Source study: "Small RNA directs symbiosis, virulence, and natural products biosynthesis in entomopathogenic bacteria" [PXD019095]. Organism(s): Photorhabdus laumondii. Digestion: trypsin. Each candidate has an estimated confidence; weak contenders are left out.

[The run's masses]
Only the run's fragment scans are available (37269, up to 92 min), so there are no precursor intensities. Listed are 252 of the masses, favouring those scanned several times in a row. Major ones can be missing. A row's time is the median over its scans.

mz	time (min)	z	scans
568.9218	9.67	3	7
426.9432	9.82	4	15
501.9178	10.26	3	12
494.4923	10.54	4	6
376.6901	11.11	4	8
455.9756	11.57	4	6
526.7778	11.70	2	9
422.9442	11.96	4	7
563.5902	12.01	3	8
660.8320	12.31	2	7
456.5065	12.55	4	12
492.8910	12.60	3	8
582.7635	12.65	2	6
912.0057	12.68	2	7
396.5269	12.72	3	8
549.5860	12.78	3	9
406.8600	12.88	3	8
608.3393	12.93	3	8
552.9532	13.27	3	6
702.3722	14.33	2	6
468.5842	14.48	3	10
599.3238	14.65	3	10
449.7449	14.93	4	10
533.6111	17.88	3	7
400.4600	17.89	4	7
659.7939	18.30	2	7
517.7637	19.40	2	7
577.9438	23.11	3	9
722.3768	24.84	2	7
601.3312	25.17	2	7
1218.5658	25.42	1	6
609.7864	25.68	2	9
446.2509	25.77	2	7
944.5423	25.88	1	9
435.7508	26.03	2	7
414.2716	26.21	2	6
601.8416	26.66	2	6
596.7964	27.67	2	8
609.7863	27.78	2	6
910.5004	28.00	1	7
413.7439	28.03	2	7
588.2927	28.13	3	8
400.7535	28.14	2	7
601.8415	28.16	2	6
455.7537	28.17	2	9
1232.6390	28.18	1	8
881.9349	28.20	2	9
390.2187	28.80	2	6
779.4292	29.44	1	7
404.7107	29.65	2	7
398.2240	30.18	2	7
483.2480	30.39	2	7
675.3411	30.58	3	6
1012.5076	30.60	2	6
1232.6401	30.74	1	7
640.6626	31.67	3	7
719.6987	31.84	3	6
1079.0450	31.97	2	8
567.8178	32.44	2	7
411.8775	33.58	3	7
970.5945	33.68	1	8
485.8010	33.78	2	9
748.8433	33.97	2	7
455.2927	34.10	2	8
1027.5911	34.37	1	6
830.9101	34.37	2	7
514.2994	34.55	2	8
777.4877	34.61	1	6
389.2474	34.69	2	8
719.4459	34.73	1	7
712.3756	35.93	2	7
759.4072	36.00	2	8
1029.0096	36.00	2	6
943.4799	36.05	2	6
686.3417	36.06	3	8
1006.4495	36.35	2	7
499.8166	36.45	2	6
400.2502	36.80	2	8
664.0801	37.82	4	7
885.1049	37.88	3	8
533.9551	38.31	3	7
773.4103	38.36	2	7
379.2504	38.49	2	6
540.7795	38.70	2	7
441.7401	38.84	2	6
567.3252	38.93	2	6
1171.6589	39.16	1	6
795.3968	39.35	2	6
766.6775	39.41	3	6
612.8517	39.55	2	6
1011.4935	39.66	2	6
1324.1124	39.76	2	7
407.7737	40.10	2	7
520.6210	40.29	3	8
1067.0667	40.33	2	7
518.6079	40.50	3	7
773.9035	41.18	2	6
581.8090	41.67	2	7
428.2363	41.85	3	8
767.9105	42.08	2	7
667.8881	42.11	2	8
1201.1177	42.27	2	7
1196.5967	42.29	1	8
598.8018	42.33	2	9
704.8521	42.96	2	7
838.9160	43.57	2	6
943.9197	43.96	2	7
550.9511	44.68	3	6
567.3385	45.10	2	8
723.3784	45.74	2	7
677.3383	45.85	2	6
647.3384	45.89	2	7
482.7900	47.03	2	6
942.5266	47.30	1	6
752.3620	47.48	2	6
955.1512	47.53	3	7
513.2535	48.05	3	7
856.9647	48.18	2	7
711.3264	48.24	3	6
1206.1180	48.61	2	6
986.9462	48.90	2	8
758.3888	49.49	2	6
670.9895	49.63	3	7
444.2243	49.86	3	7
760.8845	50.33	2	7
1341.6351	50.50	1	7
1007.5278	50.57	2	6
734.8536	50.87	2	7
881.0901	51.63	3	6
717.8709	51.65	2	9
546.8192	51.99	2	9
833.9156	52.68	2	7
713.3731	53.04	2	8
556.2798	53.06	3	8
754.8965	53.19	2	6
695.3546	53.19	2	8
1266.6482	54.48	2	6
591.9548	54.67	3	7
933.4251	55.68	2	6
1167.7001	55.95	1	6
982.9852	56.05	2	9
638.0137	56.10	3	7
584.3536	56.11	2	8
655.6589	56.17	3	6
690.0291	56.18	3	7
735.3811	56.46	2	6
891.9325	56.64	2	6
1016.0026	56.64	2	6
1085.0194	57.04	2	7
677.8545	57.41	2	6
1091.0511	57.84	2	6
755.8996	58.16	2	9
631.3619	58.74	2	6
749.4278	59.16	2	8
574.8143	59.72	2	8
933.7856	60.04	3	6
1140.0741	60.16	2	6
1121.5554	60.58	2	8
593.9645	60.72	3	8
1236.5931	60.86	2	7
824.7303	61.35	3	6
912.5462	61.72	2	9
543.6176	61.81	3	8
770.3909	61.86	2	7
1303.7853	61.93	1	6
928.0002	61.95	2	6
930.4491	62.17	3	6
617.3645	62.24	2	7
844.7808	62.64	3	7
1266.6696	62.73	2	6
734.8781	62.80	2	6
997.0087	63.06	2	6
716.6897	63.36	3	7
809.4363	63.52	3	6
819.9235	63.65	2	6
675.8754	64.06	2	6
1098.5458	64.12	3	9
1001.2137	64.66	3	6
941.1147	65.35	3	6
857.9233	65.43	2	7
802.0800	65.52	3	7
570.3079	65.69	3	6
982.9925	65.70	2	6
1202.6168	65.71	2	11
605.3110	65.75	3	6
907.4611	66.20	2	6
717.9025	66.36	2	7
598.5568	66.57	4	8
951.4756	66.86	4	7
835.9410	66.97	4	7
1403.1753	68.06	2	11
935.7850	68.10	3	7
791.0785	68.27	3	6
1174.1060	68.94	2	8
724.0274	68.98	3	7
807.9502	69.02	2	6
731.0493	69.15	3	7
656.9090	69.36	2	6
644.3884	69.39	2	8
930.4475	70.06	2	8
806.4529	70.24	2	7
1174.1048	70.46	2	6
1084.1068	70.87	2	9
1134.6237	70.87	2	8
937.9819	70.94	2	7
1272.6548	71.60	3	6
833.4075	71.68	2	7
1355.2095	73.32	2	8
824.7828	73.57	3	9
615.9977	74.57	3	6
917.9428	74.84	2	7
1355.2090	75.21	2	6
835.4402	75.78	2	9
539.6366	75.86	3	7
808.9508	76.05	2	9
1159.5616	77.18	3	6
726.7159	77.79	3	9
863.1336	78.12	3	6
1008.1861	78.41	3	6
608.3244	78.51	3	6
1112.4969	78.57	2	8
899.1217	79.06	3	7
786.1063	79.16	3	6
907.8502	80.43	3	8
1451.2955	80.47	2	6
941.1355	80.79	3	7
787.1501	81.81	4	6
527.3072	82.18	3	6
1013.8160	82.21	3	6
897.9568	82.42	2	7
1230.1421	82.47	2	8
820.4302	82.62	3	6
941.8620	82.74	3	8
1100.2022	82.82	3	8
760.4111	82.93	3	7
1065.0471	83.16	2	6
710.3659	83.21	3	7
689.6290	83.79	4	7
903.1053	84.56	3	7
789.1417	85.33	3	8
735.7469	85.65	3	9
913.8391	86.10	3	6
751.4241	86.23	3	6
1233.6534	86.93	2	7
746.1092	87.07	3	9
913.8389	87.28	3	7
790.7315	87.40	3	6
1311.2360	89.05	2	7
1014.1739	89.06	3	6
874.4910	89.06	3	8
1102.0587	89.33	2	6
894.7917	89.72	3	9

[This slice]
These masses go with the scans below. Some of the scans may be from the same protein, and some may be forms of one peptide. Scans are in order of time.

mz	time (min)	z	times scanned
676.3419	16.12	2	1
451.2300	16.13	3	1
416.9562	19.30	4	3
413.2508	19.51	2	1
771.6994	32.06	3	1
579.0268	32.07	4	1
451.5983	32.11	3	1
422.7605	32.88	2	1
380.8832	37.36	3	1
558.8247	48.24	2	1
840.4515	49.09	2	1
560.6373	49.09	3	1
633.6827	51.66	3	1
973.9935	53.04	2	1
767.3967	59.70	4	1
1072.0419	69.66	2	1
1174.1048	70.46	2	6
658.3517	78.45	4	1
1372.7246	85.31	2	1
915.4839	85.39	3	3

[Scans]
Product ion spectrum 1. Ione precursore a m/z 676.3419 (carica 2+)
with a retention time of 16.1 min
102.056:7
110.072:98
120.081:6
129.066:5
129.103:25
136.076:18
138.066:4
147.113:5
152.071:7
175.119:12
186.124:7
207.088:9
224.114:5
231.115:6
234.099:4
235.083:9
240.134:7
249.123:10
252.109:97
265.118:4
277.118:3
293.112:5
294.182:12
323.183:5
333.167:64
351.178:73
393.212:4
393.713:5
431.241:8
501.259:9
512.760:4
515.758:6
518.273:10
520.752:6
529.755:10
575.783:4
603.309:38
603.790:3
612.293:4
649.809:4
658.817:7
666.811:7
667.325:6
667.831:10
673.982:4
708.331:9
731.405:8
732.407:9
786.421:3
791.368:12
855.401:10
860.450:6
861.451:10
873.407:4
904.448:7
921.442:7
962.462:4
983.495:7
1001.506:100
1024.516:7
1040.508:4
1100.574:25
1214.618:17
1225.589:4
Peptide: HNVPIGSESHFK
Reliability: 0.99
Alternative assignments: nothing close
Peak annotations: 102.056: imm(E), 110.072: imm(H), 120.081: imm(F), 129.103: y1-H2O+, 147.113: y1+, 224.114: a2+, 234.099: b2-H2O+, 235.083: b2-NH3+, 252.109: b2+, 294.182: y2+, 323.183: a3+, 333.167: b3-H2O+, 351.178: b3+, 431.241: y3+, 501.259: y9++, 518.273: y4+, 520.752: b10-H2O++, 529.755: b10++, 667.831: precursor-NH3++, 791.368: y7+, 904.448: y8+, 921.442: b9+, 983.495: y9-H2O+, 1001.506: y9+, 1100.574: y10+, 1214.618: y11+

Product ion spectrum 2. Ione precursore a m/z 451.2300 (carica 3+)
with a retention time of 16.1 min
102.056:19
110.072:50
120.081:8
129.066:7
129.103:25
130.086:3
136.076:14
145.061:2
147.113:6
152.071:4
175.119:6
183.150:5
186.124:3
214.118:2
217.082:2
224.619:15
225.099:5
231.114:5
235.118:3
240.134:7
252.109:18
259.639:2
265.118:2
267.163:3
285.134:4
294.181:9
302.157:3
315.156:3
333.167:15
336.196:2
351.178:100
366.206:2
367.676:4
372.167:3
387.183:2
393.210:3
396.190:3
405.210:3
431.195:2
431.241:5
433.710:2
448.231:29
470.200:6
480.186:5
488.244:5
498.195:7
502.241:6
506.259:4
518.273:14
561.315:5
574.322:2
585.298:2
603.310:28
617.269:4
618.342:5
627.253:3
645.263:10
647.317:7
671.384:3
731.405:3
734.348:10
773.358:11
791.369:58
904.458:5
The same neutral mass as scan 1, at another charge and at about the same time. Recurring here: that scan's b2+, b3+, y1+, y2+, y3+, y4+, y7+ and y8+.
Peptide: HNVPIGSESHFK
Reliability: 0.99
Alternative assignments: nothing close
Peak annotations: 102.056: imm(E), 110.072: imm(H), 120.081: imm(F), 129.103: y1-H2O+, 130.086: y1-NH3+, 145.061: int. GS, 147.113: y1+, 186.124: int. NV-CO, 214.118: int. NV, 217.082: int. SE, 224.619: b4++, 225.099: int. SH, 252.109: b2+, 259.639: y4++, 285.134: int. HF, 294.181: y2+, 315.156: y5-H2O++, 333.167: b3-H2O+, 351.178: b3+, 367.676: y6++, 372.167: int. SHF, 387.183: y7-H2O++, 396.190: y7++, 431.241: y3+, 448.231: b4+, 518.273: y4+, 561.315: b5+, 618.342: b6+, 647.317: y5+, 734.348: y6+, 773.358: y7-H2O+, 791.369: y7+, 904.458: y8+

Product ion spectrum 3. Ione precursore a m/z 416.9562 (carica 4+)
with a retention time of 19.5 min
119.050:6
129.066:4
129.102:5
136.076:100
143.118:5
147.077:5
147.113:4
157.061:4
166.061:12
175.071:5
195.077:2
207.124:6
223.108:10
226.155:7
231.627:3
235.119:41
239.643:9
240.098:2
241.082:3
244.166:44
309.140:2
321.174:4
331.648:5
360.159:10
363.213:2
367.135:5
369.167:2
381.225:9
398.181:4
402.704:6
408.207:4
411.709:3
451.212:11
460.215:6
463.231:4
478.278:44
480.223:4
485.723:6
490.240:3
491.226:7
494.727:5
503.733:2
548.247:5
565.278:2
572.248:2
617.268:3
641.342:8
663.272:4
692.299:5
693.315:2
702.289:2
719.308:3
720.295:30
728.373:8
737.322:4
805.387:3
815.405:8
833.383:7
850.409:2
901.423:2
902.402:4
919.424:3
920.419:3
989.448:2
Peptide: no reliable match

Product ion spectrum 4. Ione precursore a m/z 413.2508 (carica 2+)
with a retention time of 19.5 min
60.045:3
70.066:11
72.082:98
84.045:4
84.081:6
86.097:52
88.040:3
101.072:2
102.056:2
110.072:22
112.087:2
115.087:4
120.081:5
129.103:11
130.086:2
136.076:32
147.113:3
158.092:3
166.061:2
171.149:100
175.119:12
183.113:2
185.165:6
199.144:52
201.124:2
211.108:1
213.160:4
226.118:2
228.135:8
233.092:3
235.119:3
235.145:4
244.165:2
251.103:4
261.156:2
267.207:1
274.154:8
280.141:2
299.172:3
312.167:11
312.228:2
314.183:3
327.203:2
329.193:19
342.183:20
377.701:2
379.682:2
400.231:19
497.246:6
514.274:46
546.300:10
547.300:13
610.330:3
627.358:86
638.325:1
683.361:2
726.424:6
Peptide: VVLNAPGR
Reliability: 0.99
Alternative assignments: nothing close
Peak annotations: 70.066: imm(P), 72.082: imm(V), 86.097: imm(L/I), 112.087: imm(R-NH3), 158.092: y1-NH3+, 171.149: a2+, 175.119: y1+, 185.165: int. VL-CO, 199.144: b2+, 213.160: int. VL, 226.118: int. APG, 228.135: int. LN, 299.172: int. LNA, 312.167: y3-NH3+, 312.228: b3+, 314.183: y6++, 327.203: int. VLN, 329.193: y3+, 400.231: y4+, 497.246: y5-NH3+, 514.274: y5+, 610.330: y6-NH3+, 627.358: y6+, 726.424: y7+

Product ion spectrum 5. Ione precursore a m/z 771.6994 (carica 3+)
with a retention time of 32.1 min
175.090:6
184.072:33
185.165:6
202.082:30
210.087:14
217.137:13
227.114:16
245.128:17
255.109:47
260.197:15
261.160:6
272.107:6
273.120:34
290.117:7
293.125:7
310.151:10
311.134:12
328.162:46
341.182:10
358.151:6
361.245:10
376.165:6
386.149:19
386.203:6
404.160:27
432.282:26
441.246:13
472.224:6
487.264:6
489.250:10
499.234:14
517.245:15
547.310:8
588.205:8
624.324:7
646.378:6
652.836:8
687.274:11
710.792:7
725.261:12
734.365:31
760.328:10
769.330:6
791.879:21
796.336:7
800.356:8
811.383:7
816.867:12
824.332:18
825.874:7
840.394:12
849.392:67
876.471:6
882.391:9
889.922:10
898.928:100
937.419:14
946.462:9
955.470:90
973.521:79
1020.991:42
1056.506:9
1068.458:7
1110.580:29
Peptide: GGSAMLVDDYGHHPTEVDATIK
Reliability: 0.99
Alternative assignments: nothing close
Peak annotations: 184.072: b3-H2O+, 202.082: b3+, 245.128: a4+, 255.109: b4-H2O+, 260.197: y2+, 272.107: int. SAM-H2O, 273.120: b4+, 290.117: int. SAM, 358.151: int. YGH, 361.245: y3+, 376.165: a5+, 386.149: b5-H2O+, 404.160: b5+, 432.282: y4+, 487.264: y9++, 489.250: a6+, 499.234: b6-H2O+, 517.245: b6+, 547.310: y5+, 624.324: y11++, 646.378: y6+, 652.836: y12++, 734.365: y13++, 791.879: y14++, 840.394: y15-H2O++, 849.392: y15++, 876.471: y8+, 889.922: y16-H2O++, 898.928: y16++, 946.462: y17-H2O++, 955.470: y17++, 973.521: y9+, 1020.991: y18++, 1056.506: y19++, 1110.580: y10+

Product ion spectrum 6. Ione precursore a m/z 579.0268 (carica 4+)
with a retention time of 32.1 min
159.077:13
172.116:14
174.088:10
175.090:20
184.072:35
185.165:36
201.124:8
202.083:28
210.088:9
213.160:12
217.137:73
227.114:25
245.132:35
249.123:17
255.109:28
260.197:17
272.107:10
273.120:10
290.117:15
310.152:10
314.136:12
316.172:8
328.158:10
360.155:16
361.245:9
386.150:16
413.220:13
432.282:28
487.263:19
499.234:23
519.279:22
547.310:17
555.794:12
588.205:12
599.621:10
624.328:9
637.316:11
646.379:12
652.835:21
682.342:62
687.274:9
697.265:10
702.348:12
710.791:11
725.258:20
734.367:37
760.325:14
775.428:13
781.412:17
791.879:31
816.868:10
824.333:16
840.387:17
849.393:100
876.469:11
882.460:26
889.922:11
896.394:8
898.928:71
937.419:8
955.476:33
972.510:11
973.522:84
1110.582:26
Same neutral mass as scan 5, at another charge and at about the same time. Shared peaks include scan 5's y10+, y11++, y12++, y13++, y14++, y15++, y16++ and y17++.
Peptide: GGSAMLVDDYGHHPTEVDATIK
Reliability: 0.99
Alternative assignments: nothing close
Peak annotations: 159.077: int. SA, 174.088: a3+, 184.072: b3-H2O+, 185.165: int. LV-CO, 202.083: b3+, 213.160: int. LV, 217.137: int. ML-CO, 245.132: int. ML, 255.109: b4-H2O+, 260.197: y2+, 272.107: int. SAM-H2O, 273.120: b4+, 290.117: int. SAM, 316.172: int. AML, 361.245: y3+, 386.150: b5-H2O+, 432.282: y4+, 487.263: y9++, 499.234: b6-H2O+, 547.310: y5+, 555.794: y10++, 599.621: y16+++, 624.328: y11++, 637.316: y17+++, 646.379: y6+, 652.835: y12++, 734.367: y13++, 775.428: y7+, 791.879: y14++, 840.387: y15-H2O++, 849.393: y15++, 876.469: y8+, 889.922: y16-H2O++, 898.928: y16++, 955.476: y17++, 973.522: y9+, 1110.582: y10+

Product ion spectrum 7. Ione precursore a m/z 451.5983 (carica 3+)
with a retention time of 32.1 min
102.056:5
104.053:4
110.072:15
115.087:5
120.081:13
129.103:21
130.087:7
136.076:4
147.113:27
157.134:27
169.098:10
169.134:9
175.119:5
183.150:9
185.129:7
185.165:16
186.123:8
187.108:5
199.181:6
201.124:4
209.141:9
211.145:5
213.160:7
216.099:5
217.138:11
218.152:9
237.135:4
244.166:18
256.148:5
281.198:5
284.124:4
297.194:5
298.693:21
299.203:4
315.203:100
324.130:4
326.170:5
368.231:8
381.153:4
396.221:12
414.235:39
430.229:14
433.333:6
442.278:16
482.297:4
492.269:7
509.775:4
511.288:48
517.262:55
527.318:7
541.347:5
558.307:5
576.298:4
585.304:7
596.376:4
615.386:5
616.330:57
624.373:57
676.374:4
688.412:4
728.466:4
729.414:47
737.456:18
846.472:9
Peptide: GKLDPILVSDPAK
Reliability: 0.99
Alternative assignments: nothing close
Peak annotations: 129.103: y1-H2O+, 130.087: y1-NH3+, 147.113: y1+, 169.098: b2-NH3+, 183.150: int. PI-CO, 185.165: int. LV-CO, 186.123: b2+, 187.108: int. VS, 201.124: y2-NH3+, 211.145: int. PI, 213.160: int. LV, 218.152: y2+, 256.148: b5++, 281.198: b3-H2O+, 284.124: int. DPA, 297.194: y3-H2O+, 315.203: y3+, 326.170: int. LDP, 396.221: b4-H2O+, 414.235: b4+, 430.229: y4+, 511.288: b5+, 517.262: y5+, 596.376: a6+, 616.330: y6+, 624.373: b6+, 729.414: y7+, 737.456: b7+

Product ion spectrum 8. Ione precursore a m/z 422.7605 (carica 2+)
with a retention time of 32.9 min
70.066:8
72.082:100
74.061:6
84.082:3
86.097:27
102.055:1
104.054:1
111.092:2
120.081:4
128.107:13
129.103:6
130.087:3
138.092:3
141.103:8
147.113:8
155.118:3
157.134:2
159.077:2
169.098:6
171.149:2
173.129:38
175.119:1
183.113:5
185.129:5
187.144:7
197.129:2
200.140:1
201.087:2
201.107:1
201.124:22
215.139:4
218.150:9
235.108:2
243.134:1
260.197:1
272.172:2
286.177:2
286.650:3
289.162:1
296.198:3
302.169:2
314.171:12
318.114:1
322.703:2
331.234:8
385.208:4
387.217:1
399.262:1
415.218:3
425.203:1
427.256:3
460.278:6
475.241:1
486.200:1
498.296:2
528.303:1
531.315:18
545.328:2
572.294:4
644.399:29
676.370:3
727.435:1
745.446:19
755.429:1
Peptide: VTLAELAK
Reliability: 0.99
Alternative assignments: nothing close
Peak annotations: 72.082: imm(V), 74.061: imm(T), 84.082: imm(K-NH3), 86.097: imm(L/I), 102.055: imm(E), 129.103: y1-H2O+, 130.087: y1-NH3+, 147.113: y1+, 157.134: int. LA-CO, 173.129: a2+, 183.113: b2-H2O+, 185.129: int. LA, 187.144: int. TL-CO, 197.129: int. TL-H2O, 200.140: y2-H2O+, 201.087: int. AE, 201.124: b2+, 215.139: int. TL, 218.150: y2+, 243.134: int. EL, 286.177: int. TLA, 296.198: b3-H2O+, 314.171: int. LAE, 322.703: y6++, 331.234: y3+, 385.208: int. AELA, 415.218: int. TLAE, 427.256: int. LAEL, 460.278: y4+, 531.315: y5+, 644.399: y6+, 727.435: y7-H2O+, 745.446: y7+

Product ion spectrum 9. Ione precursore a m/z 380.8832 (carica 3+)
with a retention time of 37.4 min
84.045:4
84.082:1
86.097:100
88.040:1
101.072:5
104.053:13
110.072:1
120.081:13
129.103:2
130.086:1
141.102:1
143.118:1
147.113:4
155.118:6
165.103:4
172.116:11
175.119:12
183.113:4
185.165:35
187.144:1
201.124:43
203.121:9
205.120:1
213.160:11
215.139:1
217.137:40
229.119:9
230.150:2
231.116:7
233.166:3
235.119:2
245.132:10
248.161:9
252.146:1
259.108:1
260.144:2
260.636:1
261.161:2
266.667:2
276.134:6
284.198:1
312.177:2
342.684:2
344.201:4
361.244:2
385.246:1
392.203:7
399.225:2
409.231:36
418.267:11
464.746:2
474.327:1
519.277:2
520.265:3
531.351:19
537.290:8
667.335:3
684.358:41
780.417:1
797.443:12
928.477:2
Peptide: IVMIFQPHR
Reliability: 0.99
Alternative assignments: nothing close
Peak annotations: 84.045: imm(Q-NH3), 86.097: imm(L/I), 101.072: imm(Q), 104.053: imm(M), 110.072: imm(H), 120.081: imm(F), 175.119: y1+, 185.165: a2+, 203.121: int. VM-CO, 205.120: y3++, 213.160: b2+, 217.137: int. MI-CO, 231.116: int. VM, 233.166: int. IF-CO, 235.119: int. PH, 245.132: int. MI, 260.636: y4-NH3++, 261.161: int. IF, 276.134: int. FQ, 312.177: y2+, 342.684: y5++, 344.201: b3+, 392.203: y3-NH3+, 399.225: y6++, 409.231: y3+, 464.746: y7++, 519.277: y4-H2O+, 520.265: y4-NH3+, 537.290: y4+, 667.335: y5-NH3+, 684.358: y5+, 780.417: y6-NH3+, 797.443: y6+, 928.477: y7+

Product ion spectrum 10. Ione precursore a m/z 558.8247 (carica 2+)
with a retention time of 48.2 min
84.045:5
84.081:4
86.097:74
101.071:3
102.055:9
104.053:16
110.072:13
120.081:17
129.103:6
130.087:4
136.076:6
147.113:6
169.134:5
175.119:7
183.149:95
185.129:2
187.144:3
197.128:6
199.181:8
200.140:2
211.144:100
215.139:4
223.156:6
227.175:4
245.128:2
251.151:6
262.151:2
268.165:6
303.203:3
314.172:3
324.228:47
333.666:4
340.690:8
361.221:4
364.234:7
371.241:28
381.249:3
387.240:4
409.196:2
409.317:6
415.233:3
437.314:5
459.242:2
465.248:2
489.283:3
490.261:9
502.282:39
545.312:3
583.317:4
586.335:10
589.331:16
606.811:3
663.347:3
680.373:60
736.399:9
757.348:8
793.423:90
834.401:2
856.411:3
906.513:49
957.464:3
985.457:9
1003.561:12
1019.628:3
Peptide: LPIGFVEVSR
Reliability: 0.99
Alternative assignments: nothing close
Peak annotations: 84.045: imm(E-H2O), 86.097: imm(L/I), 102.055: imm(E), 120.081: imm(F), 175.119: y1+, 183.149: a2+, 211.144: b2+, 245.128: y2-NH3+, 262.151: y2+, 268.165: int. PIG, 324.228: b3+, 361.221: y3+, 381.249: b4+, 415.233: int. PIGF, 490.261: y4+, 502.282: y9++, 589.331: y5+, 736.399: y6+, 793.423: y7+, 906.513: y8+, 1003.561: y9+

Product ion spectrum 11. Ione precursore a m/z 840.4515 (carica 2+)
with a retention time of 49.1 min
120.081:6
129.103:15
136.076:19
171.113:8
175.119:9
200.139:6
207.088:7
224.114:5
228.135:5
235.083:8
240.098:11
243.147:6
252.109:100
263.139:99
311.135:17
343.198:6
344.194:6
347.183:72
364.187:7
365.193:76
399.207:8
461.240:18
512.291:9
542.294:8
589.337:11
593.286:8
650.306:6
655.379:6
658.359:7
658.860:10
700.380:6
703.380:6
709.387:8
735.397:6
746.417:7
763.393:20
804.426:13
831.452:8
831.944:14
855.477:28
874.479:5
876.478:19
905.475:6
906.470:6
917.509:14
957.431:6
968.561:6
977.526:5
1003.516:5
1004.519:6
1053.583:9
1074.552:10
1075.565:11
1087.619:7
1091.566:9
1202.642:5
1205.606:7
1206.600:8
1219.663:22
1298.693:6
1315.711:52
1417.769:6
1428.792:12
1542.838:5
Peptide: HNLPMGIITNKPTPF
Reliability: 0.99
Alternative assignments: nothing close
Peak annotations: 120.081: imm(F), 171.113: int. GI, 200.139: int. NL-CO, 224.114: a2+, 228.135: int. NL, 235.083: b2-NH3+, 243.147: int. NK, 252.109: b2+, 263.139: y2+, 344.194: int. TNK, 347.183: b3-H2O+, 364.187: y3+, 365.193: b3+, 399.207: int. LPMG, 461.240: y4+, 512.291: int. PMGII, 589.337: y5+, 593.286: b5+, 650.306: b6+, 658.359: y12++, 658.860: b12++, 700.380: b13-H2O++, 703.380: y6+, 709.387: b13++, 735.397: a7+, 763.393: b7+, 804.426: y7+, 831.452: precursor-H2O++, 831.944: precursor-NH3++, 876.478: b8+, 917.509: y8+, 977.526: b9+, 1087.619: y10+, 1091.566: b10+, 1202.642: b11-NH3+, 1219.663: b11+, 1315.711: y12+, 1417.769: b13+, 1428.792: y13+, 1542.838: y14+

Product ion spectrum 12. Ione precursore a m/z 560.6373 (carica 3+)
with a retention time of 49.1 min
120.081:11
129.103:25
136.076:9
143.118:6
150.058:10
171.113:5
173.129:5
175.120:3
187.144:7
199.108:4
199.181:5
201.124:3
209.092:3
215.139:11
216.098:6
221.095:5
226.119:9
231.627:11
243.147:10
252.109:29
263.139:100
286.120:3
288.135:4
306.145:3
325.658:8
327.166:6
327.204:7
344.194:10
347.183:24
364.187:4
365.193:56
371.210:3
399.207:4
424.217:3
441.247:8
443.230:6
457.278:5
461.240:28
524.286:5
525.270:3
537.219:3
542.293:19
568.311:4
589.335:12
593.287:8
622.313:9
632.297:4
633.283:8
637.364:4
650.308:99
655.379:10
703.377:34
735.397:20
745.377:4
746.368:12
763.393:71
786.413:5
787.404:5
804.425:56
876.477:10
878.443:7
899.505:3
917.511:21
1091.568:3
Same neutral mass as scan 11, at another charge and at about the same time. The peaks in common include scan 11's b10+, y2+, y3+, y4+, y5+, y6+, y7+ and y8+.
Peptide: HNLPMGIITNKPTPF
Reliability: 0.99
Alternative assignments: nothing close
Peak annotations: 120.081: imm(F), 143.118: int. GI-CO, 171.113: int. GI, 187.144: int. IT-CO, 199.108: int. PT, 215.139: int. IT, 216.098: int. TN, 231.627: b4++, 243.147: int. NK, 252.109: b2+, 263.139: y2+, 286.120: int. PMG, 325.658: b6++, 327.204: int. KPT, 344.194: int. TNK, 347.183: b3-H2O+, 364.187: y3+, 365.193: b3+, 399.207: int. LPMG, 441.247: int. TNKP, 443.230: y4-H2O+, 457.278: int. ITNK, 461.240: y4+, 589.335: y5+, 593.287: b5+, 622.313: a6+, 632.297: b6-H2O+, 633.283: b6-NH3+, 650.308: b6+, 703.377: y6+, 735.397: a7+, 745.377: b7-H2O+, 746.368: b7-NH3+, 763.393: b7+, 786.413: y7-H2O+, 787.404: y7-NH3+, 804.425: y7+, 876.477: b8+, 899.505: y8-H2O+, 917.511: y8+, 1091.568: b10+

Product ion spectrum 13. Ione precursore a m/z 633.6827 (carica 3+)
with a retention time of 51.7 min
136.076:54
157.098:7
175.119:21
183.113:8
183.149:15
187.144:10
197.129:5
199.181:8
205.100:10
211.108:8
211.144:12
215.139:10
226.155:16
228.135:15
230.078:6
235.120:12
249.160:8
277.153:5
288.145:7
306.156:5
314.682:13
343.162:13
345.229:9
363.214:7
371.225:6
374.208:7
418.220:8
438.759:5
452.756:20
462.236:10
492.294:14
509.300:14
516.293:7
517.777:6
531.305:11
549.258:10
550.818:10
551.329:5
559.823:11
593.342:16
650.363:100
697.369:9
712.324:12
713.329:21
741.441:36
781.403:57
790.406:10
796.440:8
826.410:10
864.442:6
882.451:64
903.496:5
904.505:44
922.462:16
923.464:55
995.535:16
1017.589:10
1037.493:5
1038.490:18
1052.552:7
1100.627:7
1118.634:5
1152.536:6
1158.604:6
Peptide: KPHPAPIYLTMGTFGLR
Reliability: 0.99
Alternative assignments: nothing close
Peak annotations: 136.076: imm(Y), 175.119: y1+, 183.149: int. PI-CO, 187.144: int. LT-CO, 197.129: int. LT-H2O, 205.100: int. FG, 211.144: int. PI, 215.139: int. LT, 226.155: b2+, 235.120: int. PH, 249.160: int. IY-CO, 277.153: int. IY, 306.156: int. HPA, 314.682: b6++, 363.214: b3+, 371.225: b7++, 374.208: int. PIY, 452.756: b8++, 492.294: y4+, 509.300: b9++, 531.305: b5+, 550.818: b10-H2O++, 551.329: b10-H2O++ M+1, 559.823: b10++, 593.342: y5+, 650.363: y6+, 741.441: b7+, 781.403: y7+, 864.442: y8-H2O+, 882.451: y8+, 904.505: b8+, 995.535: y9+, 1017.589: b9+, 1100.627: b10-H2O+, 1118.634: b10+, 1158.604: y10+
Probable co-eluting peptide: LNDPLYMGWR (2+), giving 228.135: b2+, 343.162: b3+, 418.220: y3+, 549.258: y4+, 712.324: y5+, 922.462: y7+, 1037.493: y8+

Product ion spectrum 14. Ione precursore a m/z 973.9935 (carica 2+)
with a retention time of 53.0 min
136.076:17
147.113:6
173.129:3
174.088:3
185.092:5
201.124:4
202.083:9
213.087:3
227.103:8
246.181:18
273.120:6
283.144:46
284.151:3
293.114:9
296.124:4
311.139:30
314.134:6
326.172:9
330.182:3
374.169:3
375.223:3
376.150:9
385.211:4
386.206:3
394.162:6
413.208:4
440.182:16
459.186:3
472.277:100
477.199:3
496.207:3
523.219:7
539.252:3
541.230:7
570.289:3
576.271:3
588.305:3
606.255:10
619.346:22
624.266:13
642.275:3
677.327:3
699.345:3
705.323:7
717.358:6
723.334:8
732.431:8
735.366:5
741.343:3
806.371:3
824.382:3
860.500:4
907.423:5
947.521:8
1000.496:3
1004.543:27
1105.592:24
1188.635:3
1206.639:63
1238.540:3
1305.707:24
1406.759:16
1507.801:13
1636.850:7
Peptide: FYETTVTTGSQLFPEVK
Reliability: 0.99
Alternative assignments: nothing close
Peak annotations: 136.076: imm(Y), 147.113: y1+, 173.129: int. TV-CO, 201.124: int. TV, 227.103: int. PE, 246.181: y2+, 273.120: int. GSQ, 283.144: a2+, 284.151: a2+ M+1, 293.114: int. YE, 311.139: b2+, 326.172: int. PEV, 374.169: int. FPE, 375.223: y3+, 376.150: int. YET-H2O, 386.206: int. GSQL, 394.162: int. YET, 440.182: b3+, 472.277: y4+, 523.219: b4-H2O+, 541.230: b4+, 619.346: y5+, 624.266: b5-H2O+, 642.275: b5+, 723.334: b6-H2O+, 732.431: y6+, 741.343: b6+, 824.382: b7-H2O+, 947.521: y8+, 1004.543: y9+, 1105.592: y10+, 1188.635: y11-H2O+, 1206.639: y11+, 1305.707: y12+, 1406.759: y13+, 1507.801: y14+, 1636.850: y15+

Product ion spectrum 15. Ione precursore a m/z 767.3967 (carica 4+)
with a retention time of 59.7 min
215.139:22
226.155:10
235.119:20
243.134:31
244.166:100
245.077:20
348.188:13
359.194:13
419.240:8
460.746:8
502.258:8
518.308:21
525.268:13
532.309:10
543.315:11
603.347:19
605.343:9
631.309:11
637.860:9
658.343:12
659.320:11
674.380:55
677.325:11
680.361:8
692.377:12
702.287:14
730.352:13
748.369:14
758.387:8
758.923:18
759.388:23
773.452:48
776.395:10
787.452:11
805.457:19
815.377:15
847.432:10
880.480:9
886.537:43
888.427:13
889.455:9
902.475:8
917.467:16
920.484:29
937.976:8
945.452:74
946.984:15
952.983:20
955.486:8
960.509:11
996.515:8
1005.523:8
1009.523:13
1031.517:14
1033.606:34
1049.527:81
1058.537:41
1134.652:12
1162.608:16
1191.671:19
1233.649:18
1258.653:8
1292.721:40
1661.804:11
Peptide: not identified
A peptide near this m/z would explain some peaks: IETGTFLVAAAISGGK (2+), giving 243.134: b2+, 348.188: y4+, 502.258: b5+, 532.309: y6+, 603.347: y7+, 674.380: y8+, 773.452: y9+, 886.537: y10+, 1033.606: y11+, 1134.652: y12+, 1191.671: y13+, 1292.721: y14+

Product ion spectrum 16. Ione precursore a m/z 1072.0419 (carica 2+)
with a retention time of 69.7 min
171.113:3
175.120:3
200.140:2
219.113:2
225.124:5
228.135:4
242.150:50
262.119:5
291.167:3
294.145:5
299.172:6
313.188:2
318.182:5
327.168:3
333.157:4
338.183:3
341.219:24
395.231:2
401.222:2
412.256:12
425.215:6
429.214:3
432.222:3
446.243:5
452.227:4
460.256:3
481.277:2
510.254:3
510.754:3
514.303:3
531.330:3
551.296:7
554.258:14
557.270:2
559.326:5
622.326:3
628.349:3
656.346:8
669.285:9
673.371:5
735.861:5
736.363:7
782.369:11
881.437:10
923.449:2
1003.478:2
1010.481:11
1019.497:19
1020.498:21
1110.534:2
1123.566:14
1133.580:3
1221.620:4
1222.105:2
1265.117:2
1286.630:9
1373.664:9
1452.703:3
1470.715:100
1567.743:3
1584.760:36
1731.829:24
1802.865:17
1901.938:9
Peptide: LQVAFNPSYLEVIDESYR
Reliability: 0.99
Alternative assignments: nothing close
Peak annotations: 171.113: int. VA, 175.120: y1+, 200.140: int. QV-CO, 219.113: int. AF, 225.124: b2-NH3+, 228.135: int. QV, 242.150: b2+, 262.119: int. FN, 299.172: int. QVA, 318.182: int. VAF, 333.157: int. AFN, 338.183: y2+, 341.219: b3+, 395.231: b4-NH3+, 412.256: b4+, 425.215: y3+, 432.222: int. VAFN, 446.243: int. QVAF, 531.330: a5+, 554.258: y4+, 559.326: b5+, 656.346: b6-NH3+, 669.285: y5+, 673.371: b6+, 735.861: y12++, 736.363: y12++ M+1, 782.369: y6+, 881.437: y7+, 1010.481: y8+, 1123.566: y9+, 1286.630: y10+, 1373.664: y11+, 1452.703: y12-H2O+, 1470.715: y12+, 1567.743: y13-NH3+, 1584.760: y13+, 1731.829: y14+, 1802.865: y15+, 1901.938: y16+

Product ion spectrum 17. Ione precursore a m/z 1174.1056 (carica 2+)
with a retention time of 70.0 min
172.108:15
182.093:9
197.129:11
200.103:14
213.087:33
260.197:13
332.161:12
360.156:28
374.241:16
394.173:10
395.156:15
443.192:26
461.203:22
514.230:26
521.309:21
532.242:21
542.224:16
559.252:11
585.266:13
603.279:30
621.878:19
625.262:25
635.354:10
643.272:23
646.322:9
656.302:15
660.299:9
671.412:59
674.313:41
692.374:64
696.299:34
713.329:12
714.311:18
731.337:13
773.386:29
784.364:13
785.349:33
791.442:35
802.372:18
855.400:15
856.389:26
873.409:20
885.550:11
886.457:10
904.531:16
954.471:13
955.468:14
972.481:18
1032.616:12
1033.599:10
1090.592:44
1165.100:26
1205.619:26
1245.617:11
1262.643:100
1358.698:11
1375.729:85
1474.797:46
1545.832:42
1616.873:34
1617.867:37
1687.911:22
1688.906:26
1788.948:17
Peptide: no reliable match

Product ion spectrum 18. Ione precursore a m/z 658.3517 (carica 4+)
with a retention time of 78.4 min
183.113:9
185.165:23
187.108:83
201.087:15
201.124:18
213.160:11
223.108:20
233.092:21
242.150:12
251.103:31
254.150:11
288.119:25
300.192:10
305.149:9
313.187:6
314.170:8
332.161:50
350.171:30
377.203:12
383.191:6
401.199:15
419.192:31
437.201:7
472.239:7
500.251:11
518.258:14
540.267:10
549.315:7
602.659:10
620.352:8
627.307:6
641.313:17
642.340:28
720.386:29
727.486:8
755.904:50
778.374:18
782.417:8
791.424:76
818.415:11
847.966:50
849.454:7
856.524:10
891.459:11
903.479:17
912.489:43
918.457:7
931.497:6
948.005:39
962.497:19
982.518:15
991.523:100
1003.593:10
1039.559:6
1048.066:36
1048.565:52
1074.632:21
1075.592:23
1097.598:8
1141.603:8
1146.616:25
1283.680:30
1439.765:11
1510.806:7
Peptide: SVYSVLSAELAAGVHALALHTYTEK
Reliability: 0.99
Alternative assignments: nothing close
Peak annotations: 183.113: int. LS-H2O, 185.165: int. VL-CO, 187.108: b2+, 201.087: int. AE, 201.124: int. LS, 213.160: int. VL, 223.108: int. YS-CO, 233.092: int. YS-H2O, 251.103: int. YS, 288.119: int. SAE, 300.192: int. SVL, 313.187: int. LAAG, 314.170: int. AEL, 332.161: b3-H2O+, 350.171: b3+, 377.203: y3+, 401.199: int. LSAE, 419.192: b4-H2O+, 437.201: b4+, 518.258: b5-H2O+, 540.267: y4+, 641.313: y5+, 642.340: y11++, 720.386: y13++, 755.904: y14++, 778.374: y6+, 782.417: y15-H2O++, 791.424: y15++, 847.966: y16++, 891.459: y7+, 903.479: y17-H2O++, 912.489: y17++, 918.457: b9-H2O+, 948.005: y18++, 962.497: y8+, 982.518: y19-H2O++, 991.523: y19++, 1039.559: y20-NH3++, 1048.066: y20++, 1048.565: y20++ M+1, 1097.598: y21++, 1146.616: y10+, 1283.680: y11+, 1439.765: y13+, 1510.806: y14+

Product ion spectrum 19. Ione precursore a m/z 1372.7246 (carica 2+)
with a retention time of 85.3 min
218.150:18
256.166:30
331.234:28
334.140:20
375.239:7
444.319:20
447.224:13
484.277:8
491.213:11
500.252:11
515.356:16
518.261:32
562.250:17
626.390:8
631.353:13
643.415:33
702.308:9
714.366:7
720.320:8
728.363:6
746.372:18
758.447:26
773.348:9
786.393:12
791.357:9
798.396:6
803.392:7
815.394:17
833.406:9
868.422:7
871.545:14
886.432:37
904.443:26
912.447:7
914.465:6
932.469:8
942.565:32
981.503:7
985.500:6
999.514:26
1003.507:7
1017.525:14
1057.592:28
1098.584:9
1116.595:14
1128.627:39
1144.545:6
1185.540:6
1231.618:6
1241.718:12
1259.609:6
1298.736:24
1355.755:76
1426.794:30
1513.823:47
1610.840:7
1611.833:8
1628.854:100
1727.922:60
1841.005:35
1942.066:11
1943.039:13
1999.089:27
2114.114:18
Peptide: AIAFDLDGTLVDSAGGLADALDQALLAK
Reliability: 0.99
Alternative assignments: nothing close
Peak annotations: 218.150: y2+, 256.166: b3+, 331.234: y3+, 334.140: int. AFD, 444.319: y4+, 447.224: int. IAFD, 491.213: int. FDLD, 500.252: b5-H2O+, 515.356: y5+, 518.261: b5+, 626.390: y6-NH3+, 643.415: y6+, 728.363: b7-H2O+, 746.372: b7+, 758.447: y7+, 803.392: b8+, 886.432: b9-H2O+, 904.443: b9+, 942.565: y9+, 999.514: b10-H2O+, 1017.525: b10+, 1057.592: y10+, 1098.584: b11-H2O+, 1116.595: b11+, 1128.627: y11+, 1231.618: b12+, 1241.718: y12+, 1298.736: y13+, 1355.755: y14+, 1426.794: y15+, 1513.823: y16+, 1610.840: y17-H2O+, 1611.833: y17-NH3+, 1628.854: y17+, 1727.922: y18+, 1841.005: y19+, 1942.066: y20+, 1943.039: y20+ M+1, 1999.089: y21+, 2114.114: y22+

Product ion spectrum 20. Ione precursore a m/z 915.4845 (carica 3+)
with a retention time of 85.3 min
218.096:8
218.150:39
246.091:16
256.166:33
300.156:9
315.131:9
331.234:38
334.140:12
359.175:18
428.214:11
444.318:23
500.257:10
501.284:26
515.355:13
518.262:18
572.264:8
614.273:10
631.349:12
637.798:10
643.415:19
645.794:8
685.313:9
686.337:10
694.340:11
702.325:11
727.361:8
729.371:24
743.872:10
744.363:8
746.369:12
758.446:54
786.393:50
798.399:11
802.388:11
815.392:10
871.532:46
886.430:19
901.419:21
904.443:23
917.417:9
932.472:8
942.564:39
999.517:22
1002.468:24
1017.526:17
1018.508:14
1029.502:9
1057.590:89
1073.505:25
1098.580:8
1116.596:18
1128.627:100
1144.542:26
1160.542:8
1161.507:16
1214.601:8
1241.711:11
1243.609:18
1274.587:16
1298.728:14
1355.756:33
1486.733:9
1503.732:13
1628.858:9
Same neutral mass as scan 19, at another charge and at about the same time. The peaks in common include that scan's y7+, y9+, y10+, y11+, y12+, y13+, y14+ and y17+.
Peptide: AIAFDLDGTLVDSAGGLADALDQALLAK
Reliability: 0.99
Alternative assignments: nothing close
Peak annotations: 218.150: y2+, 256.166: b3+, 300.156: int. LAD, 315.131: int. DQA, 331.234: y3+, 334.140: int. AFD, 428.214: int. ALDQ, 444.318: y4+, 515.355: y5+, 518.262: b5+, 631.349: b6+, 643.415: y6+, 746.369: b7+, 758.446: y7+, 871.532: y8+, 886.430: b9-H2O+, 904.443: b9+, 942.564: y9+, 999.517: b10-H2O+, 1017.526: b10+, 1057.590: y10+, 1098.580: b11-H2O+, 1116.596: b11+, 1128.627: y11+, 1241.711: y12+, 1298.728: y13+, 1355.756: y14+, 1503.732: b16+, 1628.858: y17+
Probable co-eluting peptide: NMITGAAQM(+15.99)DGAILVVAATDGPMPQTR (3+), giving 246.091: b2+, 359.175: b3+, 501.284: y4+, 729.371: y6+, 786.393: y7+, 901.419: y8+, 1002.468: y9+, 1073.505: y10+, 1144.542: y11+, 1243.609: y12+

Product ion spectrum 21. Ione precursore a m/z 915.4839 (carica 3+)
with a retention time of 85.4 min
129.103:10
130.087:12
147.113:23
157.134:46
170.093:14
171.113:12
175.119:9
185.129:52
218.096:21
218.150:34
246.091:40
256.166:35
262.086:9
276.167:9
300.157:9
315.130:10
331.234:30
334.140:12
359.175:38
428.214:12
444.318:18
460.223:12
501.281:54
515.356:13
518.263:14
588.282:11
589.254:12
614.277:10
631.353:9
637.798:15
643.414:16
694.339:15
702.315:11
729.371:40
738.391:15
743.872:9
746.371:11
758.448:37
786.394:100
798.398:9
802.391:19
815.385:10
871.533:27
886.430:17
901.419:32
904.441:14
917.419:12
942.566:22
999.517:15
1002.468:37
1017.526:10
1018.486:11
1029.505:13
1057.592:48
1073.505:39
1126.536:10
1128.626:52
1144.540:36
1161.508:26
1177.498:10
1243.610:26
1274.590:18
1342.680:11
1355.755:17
The same precursor as scan 20 and at about the same time. The peaks in common include scan 20's y5+, y6+, y7+, y8+, y9+, y10+, y11+ and y14+.
Peptide: AIAFDLDGTLVDSAGGLADALDQALLAK
Reliability: 0.99
Alternative assignments: nothing close
Peak annotations: 129.103: y1-H2O+, 130.087: y1-NH3+, 147.113: y1+, 157.134: a2+, 171.113: int. GL, 185.129: b2+, 218.150: y2+, 256.166: b3+, 300.157: int. LAD, 315.130: int. DQA, 331.234: y3+, 334.140: int. AFD, 428.214: int. ALDQ, 444.318: y4+, 515.356: y5+, 518.263: b5+, 643.414: y6+, 746.371: b7+, 758.448: y7+, 871.533: y8+, 886.430: b9-H2O+, 904.441: b9+, 942.566: y9+, 999.517: b10-H2O+, 1017.526: b10+, 1057.592: y10+, 1128.626: y11+, 1355.755: y14+
Probable co-eluting peptide: NMITGAAQM(+15.99)DGAILVVAATDGPMPQTR (3+), giving 175.119: y1+, 246.091: b2+, 276.167: y2+, 359.175: b3+, 460.223: b4+, 501.281: y4+, 588.282: b6+, 729.371: y6+, 786.394: y7+, 901.419: y8+, 1002.468: y9+, 1073.505: y10+, 1144.540: y11+, 1177.498: b12+, 1243.610: y12+, 1342.680: y13+

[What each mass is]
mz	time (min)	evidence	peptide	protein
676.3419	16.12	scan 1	HNVPIGSESHFK	bolA
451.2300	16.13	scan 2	HNVPIGSESHFK	bolA
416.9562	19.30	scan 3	unlabelled	-
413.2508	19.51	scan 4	VVLNAPGR	murC
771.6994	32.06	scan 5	GGSAMLVDDYGHHPTEVDATIK	murC
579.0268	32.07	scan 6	GGSAMLVDDYGHHPTEVDATIK	murC
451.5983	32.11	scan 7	GKLDPILVSDPAK	murC
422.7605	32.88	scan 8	VTLAELAK	plu0085
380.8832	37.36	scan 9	IVMIFQPHR	murC
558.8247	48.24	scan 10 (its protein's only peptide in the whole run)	LPIGFVEVSR	rseB (rests on one peptide)
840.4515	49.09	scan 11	HNLPMGIITNKPTPF	plu0085
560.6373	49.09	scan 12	HNLPMGIITNKPTPF	plu0085
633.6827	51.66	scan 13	KPHPAPIYLTMGTFGLR	plu0085
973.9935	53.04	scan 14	FYETTVTTGSQLFPEVK	plu0085
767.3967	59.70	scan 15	unlabelled	-
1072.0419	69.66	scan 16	LQVAFNPSYLEVIDESYR	bolA
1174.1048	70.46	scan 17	unlabelled	-
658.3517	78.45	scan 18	SVYSVLSAELAAGVHALALHTYTEK	bolA
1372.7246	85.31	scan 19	AIAFDLDGTLVDSAGGLADALDQALLAK	plu0085
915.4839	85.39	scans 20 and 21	AIAFDLDGTLVDSAGGLADALDQALLAK	plu0085

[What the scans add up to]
- Scans 1, 2, 16 and 18: 3 peptides of DNA-binding transcriptional regulator BolA (bolA, A0A6L9JMN3). These scans cover residues 10-39 and 58-82 of its 104 residues.
- Scans 4, 5, 6, 7 and 9: 4 peptides of UDP-N-acetylmuramate--L-alanine ligase (murC, Q7N148). These scans cover residues 284-291, 343-364, 375-383 and 433-445 of its 491 residues.
- Scans 8, 11, 12, 13, 14, 19, 20 and 21: 5 peptides of Phosphoglycolate phosphatase (plu0085, Q7NA60). These scans cover residues 11-38, 86-125 and 152-168 of its 234 residues.